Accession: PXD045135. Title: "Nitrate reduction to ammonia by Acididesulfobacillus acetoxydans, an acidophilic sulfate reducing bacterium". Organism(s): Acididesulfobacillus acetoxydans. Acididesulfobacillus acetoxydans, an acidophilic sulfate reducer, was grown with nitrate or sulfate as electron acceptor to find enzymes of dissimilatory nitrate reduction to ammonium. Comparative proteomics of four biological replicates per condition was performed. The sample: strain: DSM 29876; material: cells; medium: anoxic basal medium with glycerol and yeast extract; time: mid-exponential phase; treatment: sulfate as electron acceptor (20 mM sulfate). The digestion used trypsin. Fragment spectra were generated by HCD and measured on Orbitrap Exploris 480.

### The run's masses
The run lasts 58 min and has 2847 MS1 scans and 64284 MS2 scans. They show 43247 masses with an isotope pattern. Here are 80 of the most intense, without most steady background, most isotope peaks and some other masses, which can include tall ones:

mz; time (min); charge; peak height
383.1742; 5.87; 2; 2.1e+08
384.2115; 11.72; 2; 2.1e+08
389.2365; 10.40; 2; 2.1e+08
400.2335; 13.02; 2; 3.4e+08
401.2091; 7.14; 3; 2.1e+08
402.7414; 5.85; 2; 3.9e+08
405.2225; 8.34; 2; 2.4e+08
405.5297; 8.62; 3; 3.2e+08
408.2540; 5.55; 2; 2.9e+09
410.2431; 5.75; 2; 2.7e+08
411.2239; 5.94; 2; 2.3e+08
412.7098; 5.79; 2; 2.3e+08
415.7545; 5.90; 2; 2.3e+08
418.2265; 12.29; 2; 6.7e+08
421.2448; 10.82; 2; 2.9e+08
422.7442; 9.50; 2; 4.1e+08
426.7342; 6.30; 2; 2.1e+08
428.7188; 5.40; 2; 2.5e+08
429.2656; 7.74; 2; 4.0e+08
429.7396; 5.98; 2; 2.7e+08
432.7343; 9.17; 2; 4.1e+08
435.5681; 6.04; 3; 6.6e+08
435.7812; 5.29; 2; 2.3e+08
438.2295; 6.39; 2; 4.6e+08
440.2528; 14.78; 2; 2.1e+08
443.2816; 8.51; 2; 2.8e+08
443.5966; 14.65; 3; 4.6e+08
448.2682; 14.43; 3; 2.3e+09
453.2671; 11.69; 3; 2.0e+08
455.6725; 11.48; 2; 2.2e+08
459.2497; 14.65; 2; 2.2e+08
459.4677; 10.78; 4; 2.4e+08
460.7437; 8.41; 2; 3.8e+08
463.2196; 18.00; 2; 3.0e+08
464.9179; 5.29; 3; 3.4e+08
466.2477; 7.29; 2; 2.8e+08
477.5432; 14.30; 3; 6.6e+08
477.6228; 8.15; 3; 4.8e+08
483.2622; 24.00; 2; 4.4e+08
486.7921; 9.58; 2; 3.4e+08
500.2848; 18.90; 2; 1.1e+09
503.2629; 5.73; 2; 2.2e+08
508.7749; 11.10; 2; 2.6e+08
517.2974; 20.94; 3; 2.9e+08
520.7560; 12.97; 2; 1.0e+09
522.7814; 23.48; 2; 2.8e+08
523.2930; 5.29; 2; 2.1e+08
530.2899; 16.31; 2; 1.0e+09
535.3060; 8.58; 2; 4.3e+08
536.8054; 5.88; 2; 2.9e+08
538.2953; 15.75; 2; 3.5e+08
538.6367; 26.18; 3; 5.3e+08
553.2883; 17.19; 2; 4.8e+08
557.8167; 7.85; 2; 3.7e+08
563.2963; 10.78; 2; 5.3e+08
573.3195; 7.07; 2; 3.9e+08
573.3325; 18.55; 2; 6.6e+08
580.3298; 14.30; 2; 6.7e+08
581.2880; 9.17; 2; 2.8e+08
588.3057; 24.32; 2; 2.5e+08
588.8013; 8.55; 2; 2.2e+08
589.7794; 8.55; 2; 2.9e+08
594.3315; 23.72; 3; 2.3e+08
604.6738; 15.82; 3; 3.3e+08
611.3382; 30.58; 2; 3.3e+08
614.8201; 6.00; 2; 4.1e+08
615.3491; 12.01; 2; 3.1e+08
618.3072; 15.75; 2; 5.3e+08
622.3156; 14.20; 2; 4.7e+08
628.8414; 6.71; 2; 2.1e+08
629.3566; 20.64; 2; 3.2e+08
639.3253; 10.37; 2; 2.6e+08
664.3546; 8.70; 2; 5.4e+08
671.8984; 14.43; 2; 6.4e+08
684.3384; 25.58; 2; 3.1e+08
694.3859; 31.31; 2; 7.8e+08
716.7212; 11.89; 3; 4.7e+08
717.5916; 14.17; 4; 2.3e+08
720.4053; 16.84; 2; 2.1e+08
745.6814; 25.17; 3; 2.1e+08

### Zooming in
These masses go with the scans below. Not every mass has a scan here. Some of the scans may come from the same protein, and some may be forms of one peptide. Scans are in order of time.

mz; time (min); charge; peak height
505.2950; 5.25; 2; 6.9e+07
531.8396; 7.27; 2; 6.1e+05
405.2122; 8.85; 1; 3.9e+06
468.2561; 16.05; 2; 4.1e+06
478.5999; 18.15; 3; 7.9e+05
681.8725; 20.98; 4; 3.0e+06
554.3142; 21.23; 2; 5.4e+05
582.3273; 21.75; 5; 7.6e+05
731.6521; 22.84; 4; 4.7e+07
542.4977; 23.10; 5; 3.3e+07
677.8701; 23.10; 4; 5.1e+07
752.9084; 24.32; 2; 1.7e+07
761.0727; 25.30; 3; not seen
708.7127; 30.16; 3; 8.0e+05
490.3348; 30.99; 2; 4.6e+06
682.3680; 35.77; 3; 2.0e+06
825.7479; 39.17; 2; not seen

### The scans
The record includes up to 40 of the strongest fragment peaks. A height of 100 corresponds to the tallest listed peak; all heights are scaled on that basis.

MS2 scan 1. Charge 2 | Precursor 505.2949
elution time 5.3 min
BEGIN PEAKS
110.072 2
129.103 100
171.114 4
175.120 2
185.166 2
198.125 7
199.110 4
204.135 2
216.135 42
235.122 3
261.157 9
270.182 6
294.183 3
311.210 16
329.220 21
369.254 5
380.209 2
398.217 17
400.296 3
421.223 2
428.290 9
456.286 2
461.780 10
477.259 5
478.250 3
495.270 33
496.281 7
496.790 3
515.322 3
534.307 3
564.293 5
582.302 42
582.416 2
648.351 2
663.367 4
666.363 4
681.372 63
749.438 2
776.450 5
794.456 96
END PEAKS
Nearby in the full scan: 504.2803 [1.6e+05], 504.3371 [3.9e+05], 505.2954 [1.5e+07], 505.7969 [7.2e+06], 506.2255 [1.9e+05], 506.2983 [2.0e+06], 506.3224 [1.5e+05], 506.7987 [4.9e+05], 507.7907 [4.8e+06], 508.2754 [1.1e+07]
Call: SKLVSPHGGK (prob. 0.99)
Source protein: Sulfate adenylyltransferase (sat, A0A8S0WL52)
Fragment matches:
BEGIN PEAKS
110.072 2 <imm H>
129.103 100 <y1-18>
171.114 4 <unknown>
175.120 2 <unknown>
185.166 2 <unknown>
198.125 7 <b2-18>
199.110 4 <b2-17>
204.135 2 <y2>
216.135 42 <b2>
235.122 3 <int. PH>
261.157 9 <y3>
270.182 6 <unknown>
294.183 3 <unknown>
311.210 16 <b3-18>
329.220 21 <b3>
369.254 5 <unknown>
380.209 2 <y4-18>
398.217 17 <y4>
400.296 3 <a4>
421.223 2 <int. VSPH>
428.290 9 <b4>
456.286 2 <unknown>
461.780 10 <y9^2>
477.259 5 <unknown>
478.250 3 <unknown>
495.270 33 <y5>
496.281 7 <unknown>
496.790 3 <unknown>
515.322 3 <b5>
534.307 3 <unknown>
564.293 5 <y6-18>
582.302 42 <y6>
582.416 2 <unknown>
648.351 2 <unknown>
663.367 4 <y7-18>
666.363 4 <unknown>
681.372 63 <y7>
749.438 2 <b7>
776.450 5 <y8-18>
794.456 96 <y8>
END PEAKS

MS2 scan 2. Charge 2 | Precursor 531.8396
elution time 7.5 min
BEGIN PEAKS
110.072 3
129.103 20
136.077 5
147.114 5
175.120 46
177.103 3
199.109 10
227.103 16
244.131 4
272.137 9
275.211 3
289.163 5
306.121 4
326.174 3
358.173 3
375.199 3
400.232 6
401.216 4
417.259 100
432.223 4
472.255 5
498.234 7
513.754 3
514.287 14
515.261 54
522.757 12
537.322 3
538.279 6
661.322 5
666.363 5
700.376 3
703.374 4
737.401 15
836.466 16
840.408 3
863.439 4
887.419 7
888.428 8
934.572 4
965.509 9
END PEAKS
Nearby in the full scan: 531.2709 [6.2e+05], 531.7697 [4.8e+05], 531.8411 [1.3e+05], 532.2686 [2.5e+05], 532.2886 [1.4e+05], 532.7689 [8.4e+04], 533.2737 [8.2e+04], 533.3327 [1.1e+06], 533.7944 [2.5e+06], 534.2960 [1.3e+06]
Call: unidentified

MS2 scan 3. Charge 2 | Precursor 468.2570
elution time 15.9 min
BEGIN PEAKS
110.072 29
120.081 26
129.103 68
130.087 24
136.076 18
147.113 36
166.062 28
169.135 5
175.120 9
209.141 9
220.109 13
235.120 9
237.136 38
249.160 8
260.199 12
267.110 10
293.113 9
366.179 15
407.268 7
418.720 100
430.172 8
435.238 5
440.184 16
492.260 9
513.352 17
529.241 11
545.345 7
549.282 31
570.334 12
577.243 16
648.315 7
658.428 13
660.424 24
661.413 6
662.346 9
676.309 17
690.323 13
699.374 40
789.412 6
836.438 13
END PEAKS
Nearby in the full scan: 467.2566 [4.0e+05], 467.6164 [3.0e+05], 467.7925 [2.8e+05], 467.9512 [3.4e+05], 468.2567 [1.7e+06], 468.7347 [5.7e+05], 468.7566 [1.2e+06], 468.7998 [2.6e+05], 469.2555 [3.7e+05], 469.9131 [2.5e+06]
Call: VHEYFLK (prob. 0.99)
Source protein: Pyridoxal 5'-phosphate synthase subunit PdxT (pdxT, A0A8S0XUY0)
Fragment matches:
BEGIN PEAKS
110.072 29 <imm H>
120.081 26 <imm F>
129.103 68 <y1-18>
130.087 24 <y1-17>
136.076 18 <imm Y>
147.113 36 <y1>
166.062 28 <unknown>
169.135 5 <unknown>
175.120 9 <unknown>
209.141 9 <a2>
220.109 13 <unknown>
235.120 9 <unknown>
237.136 38 <b2>
249.160 8 <unknown>
260.199 12 <y2>
267.110 10 <int. HE>
293.113 9 <int. EY>
366.179 15 <b3>
407.268 7 <y3>
418.720 100 <y6^2>
430.172 8 <int. HEY>
435.238 5 <unknown>
440.184 16 <int. EYF>
492.260 9 <unknown>
513.352 17 <unknown>
529.241 11 <b4>
545.345 7 <unknown>
549.282 31 <unknown>
570.334 12 <y4>
577.243 16 <int. HEYF>
648.315 7 <a5>
658.428 13 <unknown>
660.424 24 <unknown>
661.413 6 <unknown>
662.346 9 <unknown>
676.309 17 <b5>
690.323 13 <unknown>
699.374 40 <y5>
789.412 6 <unknown>
836.438 13 <y6>
END PEAKS

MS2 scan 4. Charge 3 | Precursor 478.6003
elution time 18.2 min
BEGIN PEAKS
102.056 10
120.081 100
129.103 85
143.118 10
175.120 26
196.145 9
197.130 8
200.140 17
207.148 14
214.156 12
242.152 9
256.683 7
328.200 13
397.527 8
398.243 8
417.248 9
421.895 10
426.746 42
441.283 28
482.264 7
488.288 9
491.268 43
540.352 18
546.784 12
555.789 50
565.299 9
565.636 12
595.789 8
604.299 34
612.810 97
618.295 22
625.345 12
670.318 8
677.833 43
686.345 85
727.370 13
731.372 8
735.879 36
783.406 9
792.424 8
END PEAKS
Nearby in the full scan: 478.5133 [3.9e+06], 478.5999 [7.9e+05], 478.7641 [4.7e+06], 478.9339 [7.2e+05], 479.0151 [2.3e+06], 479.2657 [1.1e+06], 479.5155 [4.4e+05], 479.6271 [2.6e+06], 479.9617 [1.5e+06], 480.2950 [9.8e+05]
Call: VAPNVGILAEHEGK (prob. 0.60)
Source protein: Pyridoxal 5'-phosphate synthase subunit PdxT (pdxT, A0A8S0XUY0), if the peptide is right
Fragment matches:
BEGIN PEAKS
102.056 10 <imm E>
120.081 100 <unknown>
129.103 85 <y1-18>
143.118 10 <a2>
175.120 26 <unknown>
196.145 9 <unknown>
197.130 8 <unknown>
200.140 17 <unknown>
207.148 14 <unknown>
214.156 12 <unknown>
242.152 9 <unknown>
256.683 7 <unknown>
328.200 13 <unknown>
397.527 8 <unknown>
398.243 8 <unknown>
417.248 9 <unknown>
421.895 10 <y12^3>
426.746 42 <unknown>
441.283 28 <unknown>
482.264 7 <unknown>
488.288 9 <unknown>
491.268 43 <unknown>
540.352 18 <unknown>
546.784 12 <unknown>
555.789 50 <unknown>
565.299 9 <unknown>
565.636 12 <unknown>
595.789 8 <unknown>
604.299 34 <unknown>
612.810 97 <unknown>
618.295 22 <unknown>
625.345 12 <unknown>
670.318 8 <y6>
677.833 43 <unknown>
686.345 85 <unknown>
727.370 13 <unknown>
731.372 8 <unknown>
735.879 36 <unknown>
783.406 9 <y7>
792.424 8 <unknown>
END PEAKS
Probably mixed in: AKQIVFNEEARHALER/4 at m/z 478.51, with 175.120 is y1 | 200.140 is b2 | 328.200 is b3 | 417.248 is y3 | 441.283 is b4 | 540.352 is b5 | 625.345 is y5

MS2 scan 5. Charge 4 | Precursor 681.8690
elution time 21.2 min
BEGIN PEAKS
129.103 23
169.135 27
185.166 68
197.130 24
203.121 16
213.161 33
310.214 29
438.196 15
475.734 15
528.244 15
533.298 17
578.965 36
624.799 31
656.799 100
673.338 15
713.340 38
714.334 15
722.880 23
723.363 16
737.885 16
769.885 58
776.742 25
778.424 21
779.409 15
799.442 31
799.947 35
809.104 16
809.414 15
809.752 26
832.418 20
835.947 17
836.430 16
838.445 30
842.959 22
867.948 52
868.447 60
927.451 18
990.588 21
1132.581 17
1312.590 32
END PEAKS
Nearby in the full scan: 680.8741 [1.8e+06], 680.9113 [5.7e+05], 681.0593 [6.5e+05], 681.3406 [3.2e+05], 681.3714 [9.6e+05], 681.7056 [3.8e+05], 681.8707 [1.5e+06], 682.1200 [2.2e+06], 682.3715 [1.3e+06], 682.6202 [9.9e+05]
Call: LVSPHGGKLTPVLLPESERADYM(ox)AK (prob. 0.90)
Source protein: Sulfate adenylyltransferase (sat, A0A8S0WL52)
Fragment matches:
BEGIN PEAKS
129.103 23 <y1-18>
169.135 27 <int. PV-28>
185.166 68 <a2>
197.130 24 <int. PV>
203.121 16 <unknown>
213.161 33 <b2>
310.214 29 <int. PVL>
438.196 15 <y11^3>
475.734 15 <unknown>
528.244 15 <y4>
533.298 17 <unknown>
578.965 36 <y15^3>
624.799 31 <y11-64^2>
656.799 100 <y11^2>
673.338 15 <unknown>
713.340 38 <y12^2>
714.334 15 <unknown>
722.880 23 <unknown>
723.363 16 <unknown>
737.885 16 <y13-64^2>
769.885 58 <y13^2>
776.742 25 <y21^3>
778.424 21 <unknown>
779.409 15 <unknown>
799.442 31 <unknown>
799.947 35 <unknown>
809.104 16 <y22^3>
809.414 15 <unknown>
809.752 26 <unknown>
832.418 20 <unknown>
835.947 17 <y15-64^2>
836.430 16 <b23^3>
838.445 30 <unknown>
842.959 22 <unknown>
867.948 52 <y15^2>
868.447 60 <y15^2 13C>
927.451 18 <unknown>
990.588 21 <b10>
1132.581 17 <unknown>
1312.590 32 <y11>
END PEAKS

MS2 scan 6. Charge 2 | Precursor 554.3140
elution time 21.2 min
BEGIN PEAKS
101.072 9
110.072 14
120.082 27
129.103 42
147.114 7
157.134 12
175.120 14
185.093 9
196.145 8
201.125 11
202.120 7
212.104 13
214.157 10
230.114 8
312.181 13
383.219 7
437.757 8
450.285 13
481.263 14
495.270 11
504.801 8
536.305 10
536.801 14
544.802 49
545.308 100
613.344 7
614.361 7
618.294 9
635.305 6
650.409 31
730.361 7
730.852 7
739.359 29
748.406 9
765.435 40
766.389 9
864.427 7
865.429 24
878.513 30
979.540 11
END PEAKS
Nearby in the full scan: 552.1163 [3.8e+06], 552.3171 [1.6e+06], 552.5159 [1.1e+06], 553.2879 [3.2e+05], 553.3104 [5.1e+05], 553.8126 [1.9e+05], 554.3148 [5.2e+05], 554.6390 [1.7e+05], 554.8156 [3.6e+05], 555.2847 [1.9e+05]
Call: QTLDSIFRK (prob. 0.99)
Source protein: DUF1440 domain-containing protein (DEACI_0773, A0A8S0W899)
Fragment matches:
BEGIN PEAKS
101.072 9 <a1>
110.072 14 <unknown>
120.082 27 <imm F>
129.103 42 <y1-18>
147.114 7 <y1>
157.134 12 <unknown>
175.120 14 <unknown>
185.093 9 <unknown>
196.145 8 <unknown>
201.125 11 <int. SI>
202.120 7 <a2>
212.104 13 <b2-18>
214.157 10 <unknown>
230.114 8 <b2>
312.181 13 <unknown>
383.219 7 <y6^2>
437.757 8 <unknown>
450.285 13 <y3>
481.263 14 <b8^2>
495.270 11 <unknown>
504.801 8 <unknown>
536.305 10 <unknown>
536.801 14 <unknown>
544.802 49 <unknown>
545.308 100 <precursor-18^2>
613.344 7 <unknown>
614.361 7 <unknown>
618.294 9 <unknown>
635.305 6 <unknown>
650.409 31 <y5>
730.361 7 <unknown>
730.852 7 <unknown>
739.359 29 <unknown>
748.406 9 <y6-17>
765.435 40 <y6>
766.389 9 <unknown>
864.427 7 <unknown>
865.429 24 <unknown>
878.513 30 <y7>
979.540 11 <unknown>
END PEAKS

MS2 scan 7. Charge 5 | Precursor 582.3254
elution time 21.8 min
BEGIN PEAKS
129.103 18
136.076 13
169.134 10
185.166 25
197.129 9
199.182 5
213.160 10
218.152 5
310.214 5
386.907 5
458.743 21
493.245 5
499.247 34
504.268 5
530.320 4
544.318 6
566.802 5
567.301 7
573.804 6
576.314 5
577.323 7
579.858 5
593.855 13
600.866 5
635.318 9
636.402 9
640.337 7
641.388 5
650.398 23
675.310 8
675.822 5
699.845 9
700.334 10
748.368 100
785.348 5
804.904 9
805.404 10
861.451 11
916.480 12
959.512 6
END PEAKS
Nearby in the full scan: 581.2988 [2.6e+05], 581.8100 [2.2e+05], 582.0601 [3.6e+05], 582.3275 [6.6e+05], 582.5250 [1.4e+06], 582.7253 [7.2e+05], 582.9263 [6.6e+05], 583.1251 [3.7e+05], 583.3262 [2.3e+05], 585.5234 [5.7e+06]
Compared with scan 5, the neutral mass is about 183.14 Da heavier. Recurring here: that scan's b2. Moved by the same mass, divided by the ion's charge: scan 5's y11^2 to 748.368 (y13^2 here), y11^3 to 499.247 (y13^3 here), y12^2 to 804.904 (y14^2 here), y13^2 to 861.451 (y15^2 here), y15^2 to 959.512 (y17^2 here).
Call: LVSPHGGKLTPVLLPESERADYMAKAK (prob. 0.90)
Source protein: Sulfate adenylyltransferase (sat, A0A8S0WL52)
Fragment matches:
BEGIN PEAKS
129.103 18 <y1-18>
136.076 13 <imm Y>
169.134 10 <int. PV-28>
185.166 25 <a2>
197.129 9 <int. PV>
199.182 5 <unknown>
213.160 10 <b2>
218.152 5 <y2>
310.214 5 <int. PVL>
386.907 5 <unknown>
458.743 21 <unknown>
493.245 5 <unknown>
499.247 34 <y13^3>
504.268 5 <unknown>
530.320 4 <unknown>
544.318 6 <b11^2>
566.802 5 <unknown>
567.301 7 <unknown>
573.804 6 <unknown>
576.314 5 <unknown>
577.323 7 <unknown>
579.858 5 <unknown>
593.855 13 <b12^2>
600.866 5 <unknown>
635.318 9 <y11^2>
636.402 9 <unknown>
640.337 7 <unknown>
641.388 5 <b13-18^2>
650.398 23 <b13^2>
675.310 8 <unknown>
675.822 5 <unknown>
699.845 9 <y12^2>
700.334 10 <unknown>
748.368 100 <y13^2>
785.348 5 <unknown>
804.904 9 <y14^2>
805.404 10 <y14^2 13C>
861.451 11 <y15^2>
916.480 12 <unknown>
959.512 6 <y17^2>
END PEAKS

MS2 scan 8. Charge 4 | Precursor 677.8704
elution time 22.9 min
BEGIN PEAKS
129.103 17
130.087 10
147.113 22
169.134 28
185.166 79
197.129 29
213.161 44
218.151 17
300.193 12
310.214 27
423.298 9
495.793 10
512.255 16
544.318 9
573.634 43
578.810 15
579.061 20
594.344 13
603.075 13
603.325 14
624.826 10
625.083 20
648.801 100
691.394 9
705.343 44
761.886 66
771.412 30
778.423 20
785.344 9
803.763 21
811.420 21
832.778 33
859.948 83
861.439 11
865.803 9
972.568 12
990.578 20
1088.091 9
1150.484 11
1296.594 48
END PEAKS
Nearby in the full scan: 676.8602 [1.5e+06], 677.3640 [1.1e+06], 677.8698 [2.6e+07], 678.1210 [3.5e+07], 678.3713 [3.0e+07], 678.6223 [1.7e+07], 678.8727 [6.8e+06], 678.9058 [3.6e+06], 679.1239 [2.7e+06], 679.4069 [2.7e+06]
Relative to scan 5, this peptide measures about 15.99 Da lighter. Shared peaks include scan 5's b2 and b10. Shifted by that mass, divided by the ion's charge: that scan's y4 to 512.255, y11 to 1296.594, y11^2 to 648.801, y12^2 to 705.343, y13^2 to 761.886.
Call: LVSPHGGKLTPVLLPESERADYMAK (prob. 0.99)
Source protein: Sulfate adenylyltransferase (sat, A0A8S0WL52)
Fragment matches:
BEGIN PEAKS
129.103 17 <y1-18>
130.087 10 <y1-17>
147.113 22 <y1>
169.134 28 <int. PV-28>
185.166 79 <a2>
197.129 29 <int. PV>
213.161 44 <b2>
218.151 17 <y2>
300.193 12 <b3>
310.214 27 <int. PVL>
423.298 9 <int. PVLL>
495.793 10 <b10^2>
512.255 16 <y4>
544.318 9 <b11^2>
573.634 43 <y15^3>
578.810 15 <unknown>
579.061 20 <unknown>
594.344 13 <unknown>
603.075 13 <y22^4>
603.325 14 <y22^4 13C>
624.826 10 <unknown>
625.083 20 <unknown>
648.801 100 <y11^2>
691.394 9 <unknown>
705.343 44 <y12^2>
761.886 66 <y13^2>
771.412 30 <y21^3>
778.423 20 <unknown>
785.344 9 <unknown>
803.763 21 <y22^3>
811.420 21 <y14^2>
832.778 33 <y23^3>
859.948 83 <y15^2>
861.439 11 <unknown>
865.803 9 <y24^3>
972.568 12 <b10-18>
990.578 20 <b10>
1088.091 9 <y20^2>
1150.484 11 <unknown>
1296.594 48 <y11>
END PEAKS

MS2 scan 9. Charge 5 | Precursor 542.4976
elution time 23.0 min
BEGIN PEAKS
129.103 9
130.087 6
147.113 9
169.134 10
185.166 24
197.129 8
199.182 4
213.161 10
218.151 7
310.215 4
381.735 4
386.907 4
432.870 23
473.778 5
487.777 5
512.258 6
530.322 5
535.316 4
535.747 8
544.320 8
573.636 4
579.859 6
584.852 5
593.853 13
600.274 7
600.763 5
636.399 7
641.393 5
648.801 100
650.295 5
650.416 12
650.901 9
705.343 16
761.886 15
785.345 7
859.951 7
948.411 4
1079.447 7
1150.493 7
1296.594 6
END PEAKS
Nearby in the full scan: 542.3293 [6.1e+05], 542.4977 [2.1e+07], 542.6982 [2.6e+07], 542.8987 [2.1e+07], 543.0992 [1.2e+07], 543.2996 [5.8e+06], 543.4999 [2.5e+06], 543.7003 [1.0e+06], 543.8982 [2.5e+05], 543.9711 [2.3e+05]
Same neutral mass as scan 8, in a different charge state and at about the same time. Shared peaks include scan 8's y2, y4, y11, y11^2, y12^2, y13^2, y15^2 and y15^3.
Call: LVSPHGGKLTPVLLPESERADYMAK (prob. 0.90)
Source protein: Sulfate adenylyltransferase (sat, A0A8S0WL52)
Fragment matches:
BEGIN PEAKS
129.103 9 <y1-18>
130.087 6 <y1-17>
147.113 9 <y1>
169.134 10 <int. PV-28>
185.166 24 <a2>
197.129 8 <int. PV>
199.182 4 <unknown>
213.161 10 <b2>
218.151 7 <y2>
310.215 4 <int. PVL>
381.735 4 <unknown>
386.907 4 <unknown>
432.870 23 <y11^3>
473.778 5 <unknown>
487.777 5 <unknown>
512.258 6 <y4>
530.322 5 <unknown>
535.316 4 <b11-18^2>
535.747 8 <y9^2>
544.320 8 <b11^2>
573.636 4 <y15^3>
579.859 6 <unknown>
584.852 5 <b12-18^2>
593.853 13 <b12^2>
600.274 7 <y10^2>
600.763 5 <unknown>
636.399 7 <unknown>
641.393 5 <b13-18^2>
648.801 100 <y11^2>
650.295 5 <unknown>
650.416 12 <unknown>
650.901 9 <unknown>
705.343 16 <y12^2>
761.886 15 <y13^2>
785.345 7 <unknown>
859.951 7 <y15^2>
948.411 4 <unknown>
1079.447 7 <unknown>
1150.493 7 <unknown>
1296.594 6 <y11>
END PEAKS

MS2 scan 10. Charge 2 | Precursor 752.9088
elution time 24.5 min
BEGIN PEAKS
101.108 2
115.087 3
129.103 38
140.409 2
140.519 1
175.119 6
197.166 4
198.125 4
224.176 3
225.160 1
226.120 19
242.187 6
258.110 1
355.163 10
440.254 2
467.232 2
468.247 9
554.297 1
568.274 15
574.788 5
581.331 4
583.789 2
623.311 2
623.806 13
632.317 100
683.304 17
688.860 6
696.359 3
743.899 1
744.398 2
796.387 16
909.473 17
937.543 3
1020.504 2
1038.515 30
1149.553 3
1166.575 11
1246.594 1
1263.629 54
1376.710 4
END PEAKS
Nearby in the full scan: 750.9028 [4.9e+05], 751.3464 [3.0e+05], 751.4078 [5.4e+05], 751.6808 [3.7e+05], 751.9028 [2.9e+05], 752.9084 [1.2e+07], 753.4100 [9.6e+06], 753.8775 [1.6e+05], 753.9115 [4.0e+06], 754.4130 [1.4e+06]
Call: KLPQELIDTYER (prob. 0.99)
Source protein: Universal stress protein (DEACI_1018, A0A8S0Y263)
Fragment matches:
BEGIN PEAKS
101.108 2 <a1>
115.087 3 <unknown>
129.103 38 <unknown>
140.409 2 <unknown>
140.519 1 <unknown>
175.119 6 <y1>
197.166 4 <unknown>
198.125 4 <int. PQ-28>
224.176 3 <b2-18>
225.160 1 <b2-17>
226.120 19 <int. PQ>
242.187 6 <b2>
258.110 1 <int. QE>
355.163 10 <int. PQE>
440.254 2 <unknown>
467.232 2 <y3>
468.247 9 <int. LPQE>
554.297 1 <unknown>
568.274 15 <y4>
574.788 5 <y9-18^2>
581.331 4 <int. PQELI>
583.789 2 <y9^2>
623.311 2 <y10-18^2>
623.806 13 <y10-17^2>
632.317 100 <y10^2>
683.304 17 <y5>
688.860 6 <y11^2>
696.359 3 <int. PQELID>
743.899 1 <precursor-18^2>
744.398 2 <precursor-17^2>
796.387 16 <y6>
909.473 17 <y7>
937.543 3 <b8>
1020.504 2 <y8-18>
1038.515 30 <y8>
1149.553 3 <y9-17>
1166.575 11 <y9>
1246.594 1 <y10-17>
1263.629 54 <y10>
1376.710 4 <y11>
END PEAKS

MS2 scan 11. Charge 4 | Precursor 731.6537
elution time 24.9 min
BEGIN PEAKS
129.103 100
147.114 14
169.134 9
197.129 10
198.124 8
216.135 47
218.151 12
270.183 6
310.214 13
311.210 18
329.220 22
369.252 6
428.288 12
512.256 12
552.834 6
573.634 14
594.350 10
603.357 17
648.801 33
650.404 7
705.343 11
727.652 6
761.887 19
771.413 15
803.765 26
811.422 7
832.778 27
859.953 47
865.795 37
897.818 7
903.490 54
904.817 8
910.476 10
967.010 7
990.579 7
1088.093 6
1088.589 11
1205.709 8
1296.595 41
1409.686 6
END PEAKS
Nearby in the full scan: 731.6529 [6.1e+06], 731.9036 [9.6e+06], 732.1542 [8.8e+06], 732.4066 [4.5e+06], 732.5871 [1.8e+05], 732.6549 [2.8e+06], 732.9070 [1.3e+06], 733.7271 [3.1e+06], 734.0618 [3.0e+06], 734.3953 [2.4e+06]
Compared with scan 8, the neutral mass is about 215.13 Da heavier. Recurring here: scan 8's b10, y1 and y2.
Call: LVSPHGGKLTPVLLPESERADYM(ox)AKAK (prob. 0.60)
Source protein: Sulfate adenylyltransferase (sat, A0A8S0WL52), if the peptide is right
Fragment matches:
BEGIN PEAKS
129.103 100 <y1-18>
147.114 14 <y1>
169.134 9 <unknown>
197.129 10 <unknown>
198.124 8 <unknown>
216.135 47 <unknown>
218.151 12 <y2>
270.183 6 <unknown>
310.214 13 <unknown>
311.210 18 <unknown>
329.220 22 <y3-17>
369.252 6 <unknown>
428.288 12 <unknown>
512.256 12 <unknown>
552.834 6 <unknown>
573.634 14 <unknown>
594.350 10 <unknown>
603.357 17 <unknown>
648.801 33 <unknown>
650.404 7 <b13^2>
705.343 11 <unknown>
727.652 6 <unknown>
761.887 19 <unknown>
771.413 15 <unknown>
803.765 26 <unknown>
811.422 7 <unknown>
832.778 27 <unknown>
859.953 47 <unknown>
865.795 37 <unknown>
897.818 7 <unknown>
903.490 54 <unknown>
904.817 8 <unknown>
910.476 10 <y16-17^2>
967.010 7 <unknown>
990.579 7 <b10>
1088.093 6 <unknown>
1088.589 11 <unknown>
1205.709 8 <unknown>
1296.595 41 <unknown>
1409.686 6 <unknown>
END PEAKS

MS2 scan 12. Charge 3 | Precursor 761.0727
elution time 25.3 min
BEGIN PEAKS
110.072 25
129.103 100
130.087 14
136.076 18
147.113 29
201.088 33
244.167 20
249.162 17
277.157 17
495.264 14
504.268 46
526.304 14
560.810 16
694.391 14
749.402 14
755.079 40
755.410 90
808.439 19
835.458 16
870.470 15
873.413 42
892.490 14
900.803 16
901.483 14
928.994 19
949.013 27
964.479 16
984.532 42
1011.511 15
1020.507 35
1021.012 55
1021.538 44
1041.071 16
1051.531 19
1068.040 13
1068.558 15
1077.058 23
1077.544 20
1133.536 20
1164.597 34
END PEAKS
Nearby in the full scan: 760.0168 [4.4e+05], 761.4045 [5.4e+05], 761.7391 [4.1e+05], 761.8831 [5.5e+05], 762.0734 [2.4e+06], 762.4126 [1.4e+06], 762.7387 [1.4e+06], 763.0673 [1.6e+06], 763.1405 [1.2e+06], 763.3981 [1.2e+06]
Call: KILEEADEETKKEYSDILK (prob. 0.60)
Source protein: Universal stress protein (DEACI_1018, A0A8S0Y263), if the peptide is right
Fragment matches:
BEGIN PEAKS
110.072 25 <unknown>
129.103 100 <y1-18>
130.087 14 <y1-17>
136.076 18 <imm Y>
147.113 29 <y1>
201.088 33 <unknown>
244.167 20 <unknown>
249.162 17 <unknown>
277.157 17 <unknown>
495.264 14 <unknown>
504.268 46 <unknown>
526.304 14 <unknown>
560.810 16 <unknown>
694.391 14 <unknown>
749.402 14 <unknown>
755.079 40 <unknown>
755.410 90 <unknown>
808.439 19 <unknown>
835.458 16 <unknown>
870.470 15 <unknown>
873.413 42 <unknown>
892.490 14 <unknown>
900.803 16 <unknown>
901.483 14 <unknown>
928.994 19 <unknown>
949.013 27 <unknown>
964.479 16 <unknown>
984.532 42 <unknown>
1011.511 15 <b17^2>
1020.507 35 <y17^2>
1021.012 55 <y17^2 13C>
1021.538 44 <unknown>
1041.071 16 <unknown>
1051.531 19 <unknown>
1068.040 13 <b18^2>
1068.558 15 <unknown>
1077.058 23 <y18^2>
1077.544 20 <unknown>
1133.536 20 <unknown>
1164.597 34 <unknown>
END PEAKS

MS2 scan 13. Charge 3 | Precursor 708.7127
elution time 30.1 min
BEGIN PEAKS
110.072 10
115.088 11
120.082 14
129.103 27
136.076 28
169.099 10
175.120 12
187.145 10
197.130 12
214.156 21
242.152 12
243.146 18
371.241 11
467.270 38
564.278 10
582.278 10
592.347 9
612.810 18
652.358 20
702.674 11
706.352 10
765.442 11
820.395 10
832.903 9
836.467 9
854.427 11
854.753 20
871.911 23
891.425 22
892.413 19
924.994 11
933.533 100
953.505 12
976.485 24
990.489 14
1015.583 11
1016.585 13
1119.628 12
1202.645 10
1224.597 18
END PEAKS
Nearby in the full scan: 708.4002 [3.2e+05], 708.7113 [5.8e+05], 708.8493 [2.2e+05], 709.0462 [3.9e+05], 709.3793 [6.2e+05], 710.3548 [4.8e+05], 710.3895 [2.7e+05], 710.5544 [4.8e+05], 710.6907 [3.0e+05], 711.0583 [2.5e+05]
Call: QIASFETDLSVPALGSHPVR (prob. 0.90)
Source protein: Pyridoxal 5'-phosphate synthase subunit PdxT (pdxT, A0A8S0XUY0)
Fragment matches:
BEGIN PEAKS
110.072 10 <imm H>
115.088 11 <unknown>
120.082 14 <imm F>
129.103 27 <unknown>
136.076 28 <unknown>
169.099 10 <int. PA>
175.120 12 <y1>
187.145 10 <unknown>
197.130 12 <int. VP>
214.156 21 <a2>
242.152 12 <b2>
243.146 18 <unknown>
371.241 11 <y3>
467.270 38 <y9^2>
564.278 10 <unknown>
582.278 10 <unknown>
592.347 9 <unknown>
612.810 18 <unknown>
652.358 20 <y6>
702.674 11 <unknown>
706.352 10 <unknown>
765.442 11 <y7>
820.395 10 <unknown>
832.903 9 <unknown>
836.467 9 <unknown>
854.427 11 <unknown>
854.753 20 <unknown>
871.911 23 <unknown>
891.425 22 <unknown>
892.413 19 <b8>
924.994 11 <unknown>
933.533 100 <y9>
953.505 12 <unknown>
976.485 24 <unknown>
990.489 14 <unknown>
1015.583 11 <y10-17>
1016.585 13 <y10-17 13C>
1119.628 12 <y11>
1202.645 10 <unknown>
1224.597 18 <unknown>
END PEAKS

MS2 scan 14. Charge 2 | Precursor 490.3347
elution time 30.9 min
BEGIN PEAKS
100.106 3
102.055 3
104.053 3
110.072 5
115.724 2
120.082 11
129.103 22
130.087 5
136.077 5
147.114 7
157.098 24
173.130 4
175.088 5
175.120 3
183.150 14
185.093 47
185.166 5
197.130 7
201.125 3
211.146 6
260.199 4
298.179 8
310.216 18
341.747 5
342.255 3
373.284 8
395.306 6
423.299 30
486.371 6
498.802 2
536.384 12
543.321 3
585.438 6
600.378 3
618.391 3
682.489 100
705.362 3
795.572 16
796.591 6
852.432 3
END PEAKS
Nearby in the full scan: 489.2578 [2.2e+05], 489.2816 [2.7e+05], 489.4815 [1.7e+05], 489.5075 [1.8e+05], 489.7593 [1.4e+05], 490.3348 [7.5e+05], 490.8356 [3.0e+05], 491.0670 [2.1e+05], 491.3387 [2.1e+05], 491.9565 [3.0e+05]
Call: SPIPVLLIK (prob. 0.99)
Source protein: Universal stress protein (DEACI_1018, A0A8S0Y263)
Fragment matches:
BEGIN PEAKS
100.106 3 <unknown>
102.055 3 <unknown>
104.053 3 <unknown>
110.072 5 <unknown>
115.724 2 <unknown>
120.082 11 <unknown>
129.103 22 <y1-18>
130.087 5 <y1-17>
136.077 5 <unknown>
147.114 7 <y1>
157.098 24 <a2>
173.130 4 <unknown>
175.088 5 <unknown>
175.120 3 <unknown>
183.150 14 <int. PI-28>
185.093 47 <b2>
185.166 5 <unknown>
197.130 7 <int. PV>
201.125 3 <unknown>
211.146 6 <int. PI>
260.199 4 <y2>
298.179 8 <b3>
310.216 18 <int. IPV>
341.747 5 <y6^2>
342.255 3 <unknown>
373.284 8 <y3>
395.306 6 <unknown>
423.299 30 <int. IPVL>
486.371 6 <y4>
498.802 2 <unknown>
536.384 12 <int. PVLLI>
543.321 3 <unknown>
585.438 6 <y5>
600.378 3 <unknown>
618.391 3 <unknown>
682.489 100 <y6>
705.362 3 <unknown>
795.572 16 <y7>
796.591 6 <unknown>
852.432 3 <unknown>
END PEAKS

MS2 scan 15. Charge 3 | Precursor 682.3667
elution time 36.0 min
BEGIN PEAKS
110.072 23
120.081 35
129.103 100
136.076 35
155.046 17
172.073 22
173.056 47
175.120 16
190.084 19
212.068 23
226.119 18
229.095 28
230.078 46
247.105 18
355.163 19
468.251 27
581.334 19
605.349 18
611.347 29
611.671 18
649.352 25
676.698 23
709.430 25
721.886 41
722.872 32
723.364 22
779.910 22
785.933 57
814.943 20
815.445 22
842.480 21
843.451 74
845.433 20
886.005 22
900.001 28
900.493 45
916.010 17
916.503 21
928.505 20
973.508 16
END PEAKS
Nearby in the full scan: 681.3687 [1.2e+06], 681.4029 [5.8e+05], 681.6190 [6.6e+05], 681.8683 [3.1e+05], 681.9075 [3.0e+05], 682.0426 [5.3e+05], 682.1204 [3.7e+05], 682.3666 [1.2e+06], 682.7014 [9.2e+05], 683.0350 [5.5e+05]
Call: KLPQELIDTYERAAGIGNG (prob. 0.90)
Source protein: Universal stress protein (DEACI_1018, A0A8S0Y263)
Fragment matches:
BEGIN PEAKS
110.072 23 <unknown>
120.081 35 <unknown>
129.103 100 <unknown>
136.076 35 <imm Y>
155.046 17 <unknown>
172.073 22 <y2-18>
173.056 47 <y2-17>
175.120 16 <unknown>
190.084 19 <y2>
212.068 23 <unknown>
226.119 18 <unknown>
229.095 28 <y3-18>
230.078 46 <y3-17>
247.105 18 <y3>
355.163 19 <int. PQE>
468.251 27 <int. LPQE>
581.334 19 <int. PQELI>
605.349 18 <unknown>
611.347 29 <unknown>
611.671 18 <unknown>
649.352 25 <unknown>
676.698 23 <precursor-17^3>
709.430 25 <b6>
721.886 41 <unknown>
722.872 32 <unknown>
723.364 22 <unknown>
779.910 22 <unknown>
785.933 57 <unknown>
814.943 20 <b14^2>
815.445 22 <b14^2 13C>
842.480 21 <unknown>
843.451 74 <b15^2>
845.433 20 <unknown>
886.005 22 <unknown>
900.001 28 <b16^2>
900.493 45 <unknown>
916.010 17 <unknown>
916.503 21 <unknown>
928.505 20 <b17^2>
973.508 16 <unknown>
END PEAKS

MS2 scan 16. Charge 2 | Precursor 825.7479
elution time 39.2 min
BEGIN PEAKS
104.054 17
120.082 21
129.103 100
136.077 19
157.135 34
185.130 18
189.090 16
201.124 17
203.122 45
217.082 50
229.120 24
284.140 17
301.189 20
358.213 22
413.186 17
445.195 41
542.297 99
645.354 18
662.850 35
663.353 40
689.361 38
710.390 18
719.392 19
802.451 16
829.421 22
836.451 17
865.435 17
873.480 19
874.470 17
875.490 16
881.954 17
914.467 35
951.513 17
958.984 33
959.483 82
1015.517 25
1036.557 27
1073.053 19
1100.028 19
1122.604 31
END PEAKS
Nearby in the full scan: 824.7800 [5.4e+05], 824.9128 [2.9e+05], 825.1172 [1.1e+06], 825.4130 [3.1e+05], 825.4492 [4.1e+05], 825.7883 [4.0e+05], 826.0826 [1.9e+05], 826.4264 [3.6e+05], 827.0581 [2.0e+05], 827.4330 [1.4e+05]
Call: no reliable match
A peptide near this m/z would explain some peaks: MVKDVHRDLQTIYALFPSGPGK/3 at m/z 824.78, with 301.189 is y3 | 542.297 is y6 | 689.361 is y7 | 802.451 is y8 | 873.480 is y9

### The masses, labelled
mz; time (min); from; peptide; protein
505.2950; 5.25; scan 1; SKLVSPHGGK; sat
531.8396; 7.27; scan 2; unassigned; -
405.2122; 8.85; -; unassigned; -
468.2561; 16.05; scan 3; VHEYFLK; pdxT
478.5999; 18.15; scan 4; VAPNVGILAEHEGK (uncertain); pdxT, if the peptide is right
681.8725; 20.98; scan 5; LVSPHGGKLTPVLLPESERADYM(ox)AK; sat
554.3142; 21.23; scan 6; QTLDSIFRK; DUF1440 domain-containing protein (A0A8S0W899)
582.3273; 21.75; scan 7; LVSPHGGKLTPVLLPESERADYMAKAK; sat
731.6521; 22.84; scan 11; LVSPHGGKLTPVLLPESERADYM(ox)AKAK (uncertain); sat, if the peptide is right
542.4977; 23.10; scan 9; LVSPHGGKLTPVLLPESERADYMAK; sat
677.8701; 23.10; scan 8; LVSPHGGKLTPVLLPESERADYMAK; sat
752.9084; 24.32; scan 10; KLPQELIDTYER; Universal stress protein (A0A8S0Y263)
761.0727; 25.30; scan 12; KILEEADEETKKEYSDILK (uncertain); Universal stress protein (A0A8S0Y263), if the peptide is right
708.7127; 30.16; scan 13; QIASFETDLSVPALGSHPVR; pdxT
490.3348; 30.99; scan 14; SPIPVLLIK; Universal stress protein (A0A8S0Y263)
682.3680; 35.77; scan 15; KLPQELIDTYERAAGIGNG; Universal stress protein (A0A8S0Y263)
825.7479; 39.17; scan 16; unassigned; -

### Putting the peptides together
- Scans 1, 5, 7, 8 and 9: 3 peptides of Sulfate adenylyltransferase (sat, A0A8S0WL52). These scans cover residues 3-31 of its 390 residues. Scan 11 may belong here too.
- Scans 3 and 13: 2 peptides of Pyridoxal 5'-phosphate synthase subunit PdxT (pdxT, A0A8S0XUY0). These scans cover residues 104-123 and 172-178 of its 184 residues. Scan 4 may belong here too.
- Scans 10, 14 and 15: 3 peptides of Universal stress protein (DEACI_1018, A0A8S0Y263). These scans cover residues 155-182 of its 182 residues. Scan 12 may belong here too.